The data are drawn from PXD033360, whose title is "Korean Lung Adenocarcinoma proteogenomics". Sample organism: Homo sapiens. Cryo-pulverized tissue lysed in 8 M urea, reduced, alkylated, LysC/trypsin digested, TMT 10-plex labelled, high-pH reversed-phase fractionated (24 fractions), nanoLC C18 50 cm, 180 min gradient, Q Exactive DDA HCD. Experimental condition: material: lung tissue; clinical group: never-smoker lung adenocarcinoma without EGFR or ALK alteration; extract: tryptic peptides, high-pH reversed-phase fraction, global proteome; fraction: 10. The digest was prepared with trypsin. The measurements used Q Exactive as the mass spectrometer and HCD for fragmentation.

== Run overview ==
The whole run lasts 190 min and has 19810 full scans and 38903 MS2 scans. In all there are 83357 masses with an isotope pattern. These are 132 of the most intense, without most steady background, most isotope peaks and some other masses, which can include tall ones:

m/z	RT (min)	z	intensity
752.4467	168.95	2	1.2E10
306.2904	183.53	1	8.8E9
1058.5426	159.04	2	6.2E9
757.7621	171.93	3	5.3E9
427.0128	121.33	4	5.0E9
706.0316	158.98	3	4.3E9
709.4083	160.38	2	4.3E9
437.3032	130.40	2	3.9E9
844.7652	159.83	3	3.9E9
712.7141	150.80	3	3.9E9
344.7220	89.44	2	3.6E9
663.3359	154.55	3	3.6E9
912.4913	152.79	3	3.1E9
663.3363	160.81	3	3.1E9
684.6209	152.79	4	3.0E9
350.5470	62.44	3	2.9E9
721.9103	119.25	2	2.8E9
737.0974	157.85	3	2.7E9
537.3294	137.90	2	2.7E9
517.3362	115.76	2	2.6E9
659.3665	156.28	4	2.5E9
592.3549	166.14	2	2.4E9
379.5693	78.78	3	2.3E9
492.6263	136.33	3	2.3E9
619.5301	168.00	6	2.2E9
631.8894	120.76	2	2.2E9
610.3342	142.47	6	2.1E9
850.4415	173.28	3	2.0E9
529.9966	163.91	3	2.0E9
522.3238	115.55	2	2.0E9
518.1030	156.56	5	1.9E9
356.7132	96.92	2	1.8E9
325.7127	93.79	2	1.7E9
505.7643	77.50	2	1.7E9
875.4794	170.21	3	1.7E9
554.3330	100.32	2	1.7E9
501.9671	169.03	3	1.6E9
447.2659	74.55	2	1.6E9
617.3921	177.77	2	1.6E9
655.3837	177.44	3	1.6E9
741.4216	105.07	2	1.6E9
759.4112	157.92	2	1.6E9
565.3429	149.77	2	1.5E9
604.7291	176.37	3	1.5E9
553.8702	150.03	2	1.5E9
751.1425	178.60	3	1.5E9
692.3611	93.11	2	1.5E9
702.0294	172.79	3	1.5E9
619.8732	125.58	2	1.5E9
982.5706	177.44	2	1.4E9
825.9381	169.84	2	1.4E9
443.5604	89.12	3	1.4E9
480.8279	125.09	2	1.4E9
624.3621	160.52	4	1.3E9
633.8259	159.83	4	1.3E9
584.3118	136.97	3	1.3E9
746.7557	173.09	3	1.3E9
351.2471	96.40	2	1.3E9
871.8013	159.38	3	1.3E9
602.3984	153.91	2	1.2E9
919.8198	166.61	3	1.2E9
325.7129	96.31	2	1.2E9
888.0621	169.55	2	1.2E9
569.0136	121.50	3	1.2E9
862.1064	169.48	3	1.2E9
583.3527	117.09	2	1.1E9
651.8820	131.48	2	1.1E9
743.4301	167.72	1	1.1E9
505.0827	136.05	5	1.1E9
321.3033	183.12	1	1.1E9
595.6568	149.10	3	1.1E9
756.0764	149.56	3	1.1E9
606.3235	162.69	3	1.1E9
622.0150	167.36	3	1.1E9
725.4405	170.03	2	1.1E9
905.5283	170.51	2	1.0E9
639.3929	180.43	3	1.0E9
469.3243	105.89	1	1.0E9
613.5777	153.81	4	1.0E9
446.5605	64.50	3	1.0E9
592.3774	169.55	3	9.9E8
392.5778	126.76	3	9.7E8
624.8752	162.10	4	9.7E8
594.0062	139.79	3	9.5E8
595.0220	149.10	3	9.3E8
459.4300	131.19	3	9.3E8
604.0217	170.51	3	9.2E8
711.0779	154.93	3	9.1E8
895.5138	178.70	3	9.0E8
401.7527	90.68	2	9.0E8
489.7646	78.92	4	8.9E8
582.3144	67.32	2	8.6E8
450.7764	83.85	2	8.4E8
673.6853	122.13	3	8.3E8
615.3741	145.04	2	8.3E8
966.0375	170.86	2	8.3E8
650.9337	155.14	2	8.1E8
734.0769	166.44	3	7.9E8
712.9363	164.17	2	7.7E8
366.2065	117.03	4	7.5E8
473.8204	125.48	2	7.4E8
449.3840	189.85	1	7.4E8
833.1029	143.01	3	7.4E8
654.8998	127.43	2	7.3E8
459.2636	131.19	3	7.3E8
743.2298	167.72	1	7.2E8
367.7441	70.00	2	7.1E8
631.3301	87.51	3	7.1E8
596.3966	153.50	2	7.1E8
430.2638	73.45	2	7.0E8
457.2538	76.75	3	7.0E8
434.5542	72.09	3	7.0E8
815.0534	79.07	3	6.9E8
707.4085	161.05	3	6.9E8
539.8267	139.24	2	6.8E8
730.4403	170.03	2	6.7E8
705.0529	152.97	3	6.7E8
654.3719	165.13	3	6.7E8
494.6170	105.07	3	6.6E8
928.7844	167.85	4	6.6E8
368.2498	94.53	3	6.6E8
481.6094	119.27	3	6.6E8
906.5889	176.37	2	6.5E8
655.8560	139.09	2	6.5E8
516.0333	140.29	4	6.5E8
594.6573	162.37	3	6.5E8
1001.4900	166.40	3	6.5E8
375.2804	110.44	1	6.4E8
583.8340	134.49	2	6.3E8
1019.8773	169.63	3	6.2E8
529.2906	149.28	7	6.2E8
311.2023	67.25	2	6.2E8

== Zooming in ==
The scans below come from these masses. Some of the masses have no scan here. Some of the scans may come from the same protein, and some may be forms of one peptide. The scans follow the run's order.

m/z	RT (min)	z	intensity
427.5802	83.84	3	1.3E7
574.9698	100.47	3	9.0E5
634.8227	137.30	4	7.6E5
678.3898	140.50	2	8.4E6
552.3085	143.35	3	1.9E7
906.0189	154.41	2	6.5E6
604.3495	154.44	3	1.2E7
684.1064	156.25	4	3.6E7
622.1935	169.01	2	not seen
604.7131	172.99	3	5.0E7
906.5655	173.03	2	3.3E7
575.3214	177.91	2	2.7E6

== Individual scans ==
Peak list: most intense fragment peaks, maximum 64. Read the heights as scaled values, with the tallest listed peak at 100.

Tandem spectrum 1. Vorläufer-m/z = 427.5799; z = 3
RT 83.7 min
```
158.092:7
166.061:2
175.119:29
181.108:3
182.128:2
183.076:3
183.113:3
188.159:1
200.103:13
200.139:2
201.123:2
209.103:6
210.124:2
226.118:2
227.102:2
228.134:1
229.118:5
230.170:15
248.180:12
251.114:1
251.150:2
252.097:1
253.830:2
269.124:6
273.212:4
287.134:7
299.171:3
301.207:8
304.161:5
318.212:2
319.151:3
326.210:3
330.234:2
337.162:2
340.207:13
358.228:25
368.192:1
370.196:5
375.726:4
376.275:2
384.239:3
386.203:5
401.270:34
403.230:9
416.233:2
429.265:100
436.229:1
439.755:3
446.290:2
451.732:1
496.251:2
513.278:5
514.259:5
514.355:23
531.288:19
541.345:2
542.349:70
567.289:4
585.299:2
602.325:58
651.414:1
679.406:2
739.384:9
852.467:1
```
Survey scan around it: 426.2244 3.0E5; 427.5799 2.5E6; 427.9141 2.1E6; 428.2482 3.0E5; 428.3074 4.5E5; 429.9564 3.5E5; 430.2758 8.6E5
Best match: (+229.16)-AGALHAQVER
Reliability: firm, 99%
Peaks accounted for:
* 158.092 = y1-17
* 175.119 = y1
* 181.108 = int. HA-28
* 200.103 = int. AQ
* 200.139 = int. QV-28
* 201.123 = int. VE-28
* 209.103 = int. HA
* 228.134 = int. QV
* 229.118 = int. VE
* 230.170 = intact tag
* 251.150 = int. LH
* 273.212 = a1
* 287.134 = y2-17
* 299.171 = int. AQV
* 301.207 = b1
* 304.161 = y2
* 330.234 = a2
* 337.162 = int. HAQ
* 340.207 = b5^2
* 358.228 = b2
* 370.196 = y6^2
* 375.726 = b6^2
* 386.203 = y3-17
* 401.270 = a3
* 403.230 = y3
* 429.265 = b3
* 436.229 = int. HAQV
* 439.755 = b7^2
* 513.278 = y4-18
* 514.259 = y4-17
* 514.355 = a4
* 531.288 = y4
* 542.349 = b4
* 585.299 = y5-17
* 602.325 = y5
* 651.414 = a5
* 679.406 = b5
* 739.384 = y6
* 852.467 = y7

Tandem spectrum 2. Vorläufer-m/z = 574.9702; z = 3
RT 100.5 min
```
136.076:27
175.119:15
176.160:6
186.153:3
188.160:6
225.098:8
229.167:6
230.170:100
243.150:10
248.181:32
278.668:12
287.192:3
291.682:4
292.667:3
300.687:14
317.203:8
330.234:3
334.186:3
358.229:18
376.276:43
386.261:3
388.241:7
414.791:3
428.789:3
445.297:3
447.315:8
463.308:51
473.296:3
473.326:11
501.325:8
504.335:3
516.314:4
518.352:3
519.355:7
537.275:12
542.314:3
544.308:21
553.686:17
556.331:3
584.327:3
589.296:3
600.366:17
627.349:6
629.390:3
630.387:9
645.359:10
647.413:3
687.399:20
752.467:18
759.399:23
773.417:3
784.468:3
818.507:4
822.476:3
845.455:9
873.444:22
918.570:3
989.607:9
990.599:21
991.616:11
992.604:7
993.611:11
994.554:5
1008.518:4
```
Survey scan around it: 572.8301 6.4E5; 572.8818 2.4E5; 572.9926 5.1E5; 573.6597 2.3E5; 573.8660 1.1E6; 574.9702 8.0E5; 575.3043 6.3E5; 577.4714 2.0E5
Best match: (+229.16)-GAWTNNYSHSK(+229.16)
Reliability: firm, 99%
Peaks accounted for:
* 136.076 = imm. Y
* 230.170 = intact tag
* 287.192 = b1
* 291.682 = y3-18^2
* 300.687 = y3^2
* 330.234 = a2
* 358.229 = b2
* 376.276 = y1
* 445.297 = y2-18
* 463.308 = y2
* 516.314 = a3
* 544.308 = b3
* 600.366 = y3
* 627.349 = b4-18
* 645.359 = b4
* 687.399 = y4
* 759.399 = b5
* 873.444 = b6

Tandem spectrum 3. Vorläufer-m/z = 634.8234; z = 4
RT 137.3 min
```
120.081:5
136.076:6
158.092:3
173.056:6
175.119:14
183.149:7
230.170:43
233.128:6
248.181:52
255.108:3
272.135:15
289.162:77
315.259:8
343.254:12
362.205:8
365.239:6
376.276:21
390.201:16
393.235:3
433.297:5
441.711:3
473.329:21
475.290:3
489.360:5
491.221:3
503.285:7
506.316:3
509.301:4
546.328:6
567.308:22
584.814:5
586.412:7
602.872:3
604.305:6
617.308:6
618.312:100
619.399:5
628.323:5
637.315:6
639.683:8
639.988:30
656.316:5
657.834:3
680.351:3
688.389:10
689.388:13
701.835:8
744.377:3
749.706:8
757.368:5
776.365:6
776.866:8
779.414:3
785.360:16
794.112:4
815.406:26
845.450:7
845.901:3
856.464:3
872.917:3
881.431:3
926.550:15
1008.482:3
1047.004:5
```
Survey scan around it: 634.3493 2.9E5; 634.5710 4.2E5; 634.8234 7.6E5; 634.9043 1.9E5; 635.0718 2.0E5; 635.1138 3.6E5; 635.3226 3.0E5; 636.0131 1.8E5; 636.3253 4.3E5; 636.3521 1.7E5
Best match: (+229.16)-C(+57.02)IDPIRC(+57.02)EEPYLRISDNR with an M+1 precursor
Reliability: firm, 99%
Peaks accounted for:
* 136.076 = imm. Y
* 158.092 = y1-17
* 175.119 = y1
* 230.170 = intact tag
* 272.135 = y2-17
* 289.162 = y2
* 362.205 = a1
* 390.201 = b1
* 475.290 = a2
* 491.221 = y4
* 503.285 = b2
* 567.308 = y9^2
* 604.305 = y5
* 618.312 = b3
* 637.315 = b8^2
* 639.988 = y15^3
* 656.316 = int. PIRC(+57.02)E
* 701.835 = b9^2
* 749.706 = b16^3
* 776.365 = y12^2
* 776.866 = y12^2 isotope
* 785.360 = int. PIRC(+57.02)EE
* 845.901 = y13-17^2
* 856.464 = y7-17
* 1008.482 = y16-17^2

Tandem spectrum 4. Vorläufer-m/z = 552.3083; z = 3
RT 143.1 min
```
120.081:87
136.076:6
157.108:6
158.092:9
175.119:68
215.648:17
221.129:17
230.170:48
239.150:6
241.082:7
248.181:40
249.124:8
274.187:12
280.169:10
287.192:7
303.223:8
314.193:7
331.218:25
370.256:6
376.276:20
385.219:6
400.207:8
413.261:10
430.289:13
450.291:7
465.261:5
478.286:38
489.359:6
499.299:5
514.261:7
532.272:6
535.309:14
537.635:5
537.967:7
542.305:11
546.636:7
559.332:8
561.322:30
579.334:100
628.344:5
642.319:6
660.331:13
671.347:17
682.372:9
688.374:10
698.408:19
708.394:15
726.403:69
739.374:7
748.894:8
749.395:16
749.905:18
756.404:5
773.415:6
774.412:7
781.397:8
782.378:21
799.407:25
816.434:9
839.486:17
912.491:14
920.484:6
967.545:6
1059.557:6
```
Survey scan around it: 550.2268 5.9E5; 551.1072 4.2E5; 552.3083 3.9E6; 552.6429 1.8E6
Best match: (+229.16)-TFTFLQEEVRR
Reliability: firm, 99%
Peaks accounted for:
* 120.081 = imm. F
* 157.108 = y1-18
* 158.092 = y1-17
* 175.119 = y1
* 215.648 = y3^2
* 221.129 = int. FT-28
* 230.170 = intact tag
* 249.124 = int. FT
* 280.169 = y4^2
* 303.223 = a1
* 314.193 = y2-17
* 331.218 = b1
* 385.219 = int. EVR
* 400.207 = y6-17^2
* 413.261 = y3-17
* 430.289 = y3
* 450.291 = a2
* 465.261 = y7^2
* 478.286 = b2
* 514.261 = int. EEVR
* 542.305 = y4-17
* 546.636 = prec-17^3
* 559.332 = y4
* 561.322 = b3-18
* 579.334 = b3
* 671.347 = y5-17
* 688.374 = y5
* 698.408 = a4
* 708.394 = b4-18
* 726.403 = b4
* 799.407 = y6-17
* 816.434 = y6
* 839.486 = b5
* 912.491 = y7-17
* 967.545 = b6
* 1059.557 = y8-17

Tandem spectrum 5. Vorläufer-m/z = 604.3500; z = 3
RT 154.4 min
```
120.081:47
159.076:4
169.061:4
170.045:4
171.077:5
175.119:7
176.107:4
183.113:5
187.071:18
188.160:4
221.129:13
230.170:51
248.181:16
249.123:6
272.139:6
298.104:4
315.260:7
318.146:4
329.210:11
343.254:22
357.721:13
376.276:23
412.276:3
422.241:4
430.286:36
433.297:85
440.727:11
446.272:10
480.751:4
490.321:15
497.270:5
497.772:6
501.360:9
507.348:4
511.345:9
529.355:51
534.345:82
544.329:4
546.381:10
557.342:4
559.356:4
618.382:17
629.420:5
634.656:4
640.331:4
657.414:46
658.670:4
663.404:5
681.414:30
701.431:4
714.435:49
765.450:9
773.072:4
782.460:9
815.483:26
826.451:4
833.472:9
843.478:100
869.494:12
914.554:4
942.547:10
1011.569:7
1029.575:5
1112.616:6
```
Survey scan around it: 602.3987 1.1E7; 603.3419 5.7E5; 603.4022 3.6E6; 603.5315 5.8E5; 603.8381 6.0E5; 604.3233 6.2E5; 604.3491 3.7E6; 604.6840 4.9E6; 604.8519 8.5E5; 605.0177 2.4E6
Best match: (+229.16)-LSVQGEVSTFTGK(+229.16)
Reliability: firm, 99%
Peaks accounted for:
* 120.081 = imm. F
* 159.076 = int. TG
* 169.061 = int. GE-18
* 187.071 = int. GE
* 221.129 = int. TF-28
* 230.170 = intact tag
* 249.123 = int. TF
* 315.260 = a1
* 343.254 = b1
* 376.276 = y1
* 412.276 = b2-18
* 430.286 = b2
* 433.297 = y2
* 501.360 = a3
* 511.345 = b3-18
* 529.355 = b3
* 534.345 = y3
* 629.420 = a4
* 657.414 = b4
* 663.404 = y4-18
* 681.414 = y4
* 714.435 = b5
* 782.460 = y5
* 815.483 = a6
* 826.451 = b6-17
* 843.478 = b6
* 869.494 = y6
* 914.554 = a7
* 942.547 = b7
* 1011.569 = b8-18
* 1029.575 = b8
* 1112.616 = b9-18

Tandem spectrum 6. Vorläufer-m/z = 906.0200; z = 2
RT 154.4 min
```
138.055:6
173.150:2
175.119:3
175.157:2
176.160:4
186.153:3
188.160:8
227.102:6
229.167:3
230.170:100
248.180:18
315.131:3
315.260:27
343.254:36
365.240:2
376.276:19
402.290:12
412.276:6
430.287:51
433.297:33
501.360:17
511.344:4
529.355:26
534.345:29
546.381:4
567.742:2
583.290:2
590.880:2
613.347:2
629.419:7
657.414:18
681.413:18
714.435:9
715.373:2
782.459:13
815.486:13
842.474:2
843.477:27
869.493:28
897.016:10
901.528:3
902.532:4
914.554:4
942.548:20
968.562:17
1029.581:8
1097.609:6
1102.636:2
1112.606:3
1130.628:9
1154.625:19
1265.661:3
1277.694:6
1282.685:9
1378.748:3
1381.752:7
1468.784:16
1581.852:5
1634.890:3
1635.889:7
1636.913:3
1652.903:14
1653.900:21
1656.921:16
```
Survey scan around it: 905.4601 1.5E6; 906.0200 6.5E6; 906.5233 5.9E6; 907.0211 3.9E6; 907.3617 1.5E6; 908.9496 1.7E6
Same neutral mass as scan 5, in a different charge state and at about the same time. The peaks in common include that scan's b7, b8, y1, y2, y3, y4, y5 and y6.
Best match: (+229.16)-LSVQGEVSTFTGK(+229.16)
Reliability: firm, 99%
Peaks accounted for:
* 230.170 = intact tag
* 315.131 = int. QGE
* 315.260 = a1
* 343.254 = b1
* 376.276 = y1
* 402.290 = a2
* 412.276 = b2-18
* 430.287 = b2
* 433.297 = y2
* 501.360 = a3
* 511.344 = b3-18
* 529.355 = b3
* 534.345 = y3
* 629.419 = a4
* 657.414 = b4
* 681.413 = y4
* 714.435 = b5
* 782.459 = y5
* 815.486 = a6
* 843.477 = b6
* 869.493 = y6
* 897.016 = prec-18^2
* 914.554 = a7
* 942.548 = b7
* 968.562 = y7
* 1029.581 = b8
* 1097.609 = y8
* 1102.636 = a9
* 1112.606 = b9-18
* 1130.628 = b9
* 1154.625 = y9
* 1265.661 = y10-17
* 1277.694 = b10
* 1282.685 = y10
* 1378.748 = b11
* 1381.752 = y11
* 1468.784 = y12

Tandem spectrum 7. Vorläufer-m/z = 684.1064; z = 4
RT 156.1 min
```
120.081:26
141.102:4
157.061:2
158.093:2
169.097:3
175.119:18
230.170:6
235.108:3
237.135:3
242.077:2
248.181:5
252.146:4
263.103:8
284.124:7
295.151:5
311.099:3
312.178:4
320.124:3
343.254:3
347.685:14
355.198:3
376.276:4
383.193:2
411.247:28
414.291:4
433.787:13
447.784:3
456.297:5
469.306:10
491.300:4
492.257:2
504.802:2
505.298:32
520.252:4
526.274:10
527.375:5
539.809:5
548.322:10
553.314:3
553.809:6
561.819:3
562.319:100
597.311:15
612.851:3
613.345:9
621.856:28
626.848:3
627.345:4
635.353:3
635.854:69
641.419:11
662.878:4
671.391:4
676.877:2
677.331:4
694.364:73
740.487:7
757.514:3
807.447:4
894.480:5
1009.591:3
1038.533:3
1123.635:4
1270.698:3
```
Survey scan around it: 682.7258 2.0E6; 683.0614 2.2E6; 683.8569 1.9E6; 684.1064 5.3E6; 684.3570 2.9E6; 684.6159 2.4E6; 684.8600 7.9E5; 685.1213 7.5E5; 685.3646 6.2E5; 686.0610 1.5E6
Best match: (+229.16)-LALNVM(+15.99)ADNFVFDGSSLPADVHR
Reliability: good, 90%
Peaks accounted for:
* 120.081 = imm. F
* 158.093 = y1-17
* 175.119 = y1
* 230.170 = intact tag
* 284.124 = int. PAD
* 295.151 = y2-17
* 312.178 = y2
* 320.124 = int. FDG
* 343.254 = b1
* 347.685 = y6^2
* 383.193 = int. PADV
* 411.247 = y3
* 414.291 = b2
* 520.252 = int. PADVH
* 526.274 = y4
* 527.375 = b3
* 597.311 = y5
* 641.419 = b4
* 677.331 = y6-17
* 694.364 = y6
* 740.487 = b5
* 807.447 = y7
* 894.480 = y8
* 1009.591 = b8-64
* 1038.533 = y10
* 1123.635 = b9-64
* 1270.698 = b10-64

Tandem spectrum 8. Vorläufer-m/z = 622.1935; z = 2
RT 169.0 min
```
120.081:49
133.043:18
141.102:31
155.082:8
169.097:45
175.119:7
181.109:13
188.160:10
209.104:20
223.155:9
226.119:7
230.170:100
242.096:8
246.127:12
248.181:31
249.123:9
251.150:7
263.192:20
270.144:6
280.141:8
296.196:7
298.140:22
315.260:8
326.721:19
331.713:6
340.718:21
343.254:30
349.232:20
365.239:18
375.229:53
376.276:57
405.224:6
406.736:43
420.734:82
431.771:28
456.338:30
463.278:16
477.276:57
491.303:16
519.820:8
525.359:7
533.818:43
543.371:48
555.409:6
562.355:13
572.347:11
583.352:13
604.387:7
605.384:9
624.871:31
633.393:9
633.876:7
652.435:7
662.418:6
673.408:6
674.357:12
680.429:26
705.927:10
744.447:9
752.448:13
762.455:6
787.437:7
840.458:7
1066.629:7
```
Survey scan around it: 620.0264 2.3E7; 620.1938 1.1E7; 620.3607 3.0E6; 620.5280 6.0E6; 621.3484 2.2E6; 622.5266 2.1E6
Best match: no reliable match

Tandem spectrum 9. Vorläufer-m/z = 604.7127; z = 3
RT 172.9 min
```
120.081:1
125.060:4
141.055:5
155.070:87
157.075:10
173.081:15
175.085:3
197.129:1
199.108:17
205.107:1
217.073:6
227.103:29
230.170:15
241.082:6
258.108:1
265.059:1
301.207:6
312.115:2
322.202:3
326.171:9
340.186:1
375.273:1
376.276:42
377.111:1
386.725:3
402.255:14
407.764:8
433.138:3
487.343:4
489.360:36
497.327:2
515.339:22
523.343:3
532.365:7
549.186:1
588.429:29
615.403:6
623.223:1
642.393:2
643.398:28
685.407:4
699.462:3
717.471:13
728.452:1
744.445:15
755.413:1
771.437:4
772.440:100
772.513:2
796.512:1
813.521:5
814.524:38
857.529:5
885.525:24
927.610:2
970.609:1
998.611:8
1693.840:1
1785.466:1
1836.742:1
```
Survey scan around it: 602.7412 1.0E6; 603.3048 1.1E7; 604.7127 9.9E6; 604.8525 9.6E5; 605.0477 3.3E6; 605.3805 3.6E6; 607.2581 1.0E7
Best match: (+229.16)-ATLQEILPEVLK(+229.16)
Reliability: firm, 99%
Peaks accounted for:
* 199.108 = int. PE-28
* 227.103 = int. PE
* 230.170 = intact tag
* 258.108 = int. QE
* 301.207 = b1
* 326.171 = int. PEV
* 340.186 = int. LPE
* 376.276 = y1
* 402.255 = b2
* 407.764 = y5^2
* 487.343 = a3
* 489.360 = y2
* 497.327 = b3-18
* 515.339 = b3
* 588.429 = y3
* 615.403 = a4
* 643.398 = b4
* 699.462 = y4-18
* 717.471 = y4
* 744.445 = a5
* 755.413 = b5-17
* 772.440 = b5
* 796.512 = y5-18
* 814.524 = y5
* 857.529 = a6
* 885.525 = b6
* 927.610 = y6
* 970.609 = a7
* 998.611 = b7

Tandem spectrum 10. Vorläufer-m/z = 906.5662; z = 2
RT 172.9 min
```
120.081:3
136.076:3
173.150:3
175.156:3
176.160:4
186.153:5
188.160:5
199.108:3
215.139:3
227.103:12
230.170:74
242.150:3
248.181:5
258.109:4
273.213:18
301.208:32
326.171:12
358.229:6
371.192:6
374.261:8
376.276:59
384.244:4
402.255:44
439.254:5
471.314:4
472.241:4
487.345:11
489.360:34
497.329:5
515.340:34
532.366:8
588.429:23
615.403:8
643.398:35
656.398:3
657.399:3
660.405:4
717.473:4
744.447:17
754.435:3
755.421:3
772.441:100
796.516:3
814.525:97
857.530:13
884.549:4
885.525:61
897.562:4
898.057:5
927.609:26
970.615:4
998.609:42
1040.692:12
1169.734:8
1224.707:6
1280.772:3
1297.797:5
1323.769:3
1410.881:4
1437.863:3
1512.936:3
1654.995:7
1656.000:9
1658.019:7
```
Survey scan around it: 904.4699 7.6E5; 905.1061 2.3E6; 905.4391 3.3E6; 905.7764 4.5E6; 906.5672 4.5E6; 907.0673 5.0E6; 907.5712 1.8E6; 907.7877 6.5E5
Same neutral mass as scan 9, in a different charge state and at about the same time. Shared peaks include scan 9's b6, b7, y1, y2, y3, y4, y5 and y6.
Best match: (+229.16)-ATLQEILPEVLK(+229.16)
Reliability: firm, 99%
Peaks accounted for:
* 199.108 = int. PE-28
* 215.139 = int. TL
* 227.103 = int. PE
* 230.170 = intact tag
* 242.150 = int. LQ
* 258.109 = int. QE
* 273.213 = a1
* 301.208 = b1
* 326.171 = int. PEV
* 371.192 = int. LQE
* 374.261 = a2
* 376.276 = y1
* 384.244 = b2-18
* 402.255 = b2
* 439.254 = int. LPEV
* 472.241 = int. TLQE
* 487.345 = a3
* 489.360 = y2
* 497.329 = b3-18
* 515.340 = b3
* 588.429 = y3
* 615.403 = a4
* 643.398 = b4
* 717.473 = y4
* 744.447 = a5
* 754.435 = b5-18
* 755.421 = b5-17
* 772.441 = b5
* 796.516 = y5-18
* 814.525 = y5
* 857.530 = a6
* 885.525 = b6
* 897.562 = prec-18^2
* 898.057 = prec-17^2
* 927.609 = y6
* 970.615 = a7
* 998.609 = b7
* 1040.692 = y7
* 1169.734 = y8
* 1224.707 = b9
* 1280.772 = y9-17
* 1297.797 = y9
* 1323.769 = b10
* 1410.881 = y10

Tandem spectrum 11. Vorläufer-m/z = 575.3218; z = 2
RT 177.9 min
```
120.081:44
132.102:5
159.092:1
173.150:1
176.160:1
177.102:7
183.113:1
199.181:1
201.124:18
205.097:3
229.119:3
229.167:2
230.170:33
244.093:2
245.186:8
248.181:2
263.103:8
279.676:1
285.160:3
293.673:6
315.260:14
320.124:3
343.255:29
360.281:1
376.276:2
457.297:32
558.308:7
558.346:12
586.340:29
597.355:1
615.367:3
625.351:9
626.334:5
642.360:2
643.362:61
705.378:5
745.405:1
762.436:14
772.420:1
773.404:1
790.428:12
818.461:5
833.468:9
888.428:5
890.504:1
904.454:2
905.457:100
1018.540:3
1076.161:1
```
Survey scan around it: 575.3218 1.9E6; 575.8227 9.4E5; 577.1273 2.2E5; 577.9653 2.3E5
Best match: (+229.16)-INEGFDLL
Reliability: firm, 99%
Peaks accounted for:
* 120.081 = imm. F
* 132.102 = y1
* 177.102 = int. GF-28
* 201.124 = int. DL-28
* 205.097 = int. GF
* 229.119 = int. DL
* 230.170 = intact tag
* 244.093 = int. NE
* 245.186 = y2
* 263.103 = int. FD
* 315.260 = a1
* 320.124 = int. GFD
* 343.255 = b1
* 457.297 = b2
* 558.346 = a3
* 586.340 = b3
* 615.367 = a4
* 625.351 = b4-18
* 626.334 = b4-17
* 643.362 = b4
* 762.436 = a5
* 772.420 = b5-18
* 773.404 = b5-17
* 790.428 = b5
* 888.428 = b6-17
* 905.457 = b6
* 1018.540 = b7

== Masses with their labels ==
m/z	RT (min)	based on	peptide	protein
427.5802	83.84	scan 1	(+229.16)-AGALHAQVER	MYBBP1A
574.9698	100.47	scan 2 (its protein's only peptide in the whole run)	(+229.16)-GAWTNNYSHSK(+229.16)	PIGA (rests on one peptide)
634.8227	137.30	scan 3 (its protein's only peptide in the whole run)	(+229.16)-C(+57.02)IDPIRC(+57.02)EEPYLRISDNR with an M+1 precursor	FBLN5 (rests on one peptide)
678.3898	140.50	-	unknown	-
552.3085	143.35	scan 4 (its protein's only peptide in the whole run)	(+229.16)-TFTFLQEEVRR	TCIRG1 (rests on one peptide)
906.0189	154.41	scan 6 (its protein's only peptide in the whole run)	(+229.16)-LSVQGEVSTFTGK(+229.16)	MLEC (rests on one peptide)
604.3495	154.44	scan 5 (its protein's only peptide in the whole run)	(+229.16)-LSVQGEVSTFTGK(+229.16)	MLEC (rests on one peptide)
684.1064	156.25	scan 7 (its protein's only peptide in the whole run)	(+229.16)-LALNVM(+15.99)ADNFVFDGSSLPADVHR	CLPTM1L (rests on one peptide)
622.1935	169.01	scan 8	unknown	-
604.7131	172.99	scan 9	(+229.16)-ATLQEILPEVLK(+229.16)	MYBBP1A
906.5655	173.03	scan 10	(+229.16)-ATLQEILPEVLK(+229.16)	MYBBP1A
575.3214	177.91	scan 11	(+229.16)-INEGFDLL	ADH1B (or a close relative)

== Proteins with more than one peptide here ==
- Scans 1, 9 and 10: 2 peptides of Myb-binding protein 1A (MYBBP1A, Q9BQG0). These scans cover residues 191-202 and 897-906 of its 1328 residues.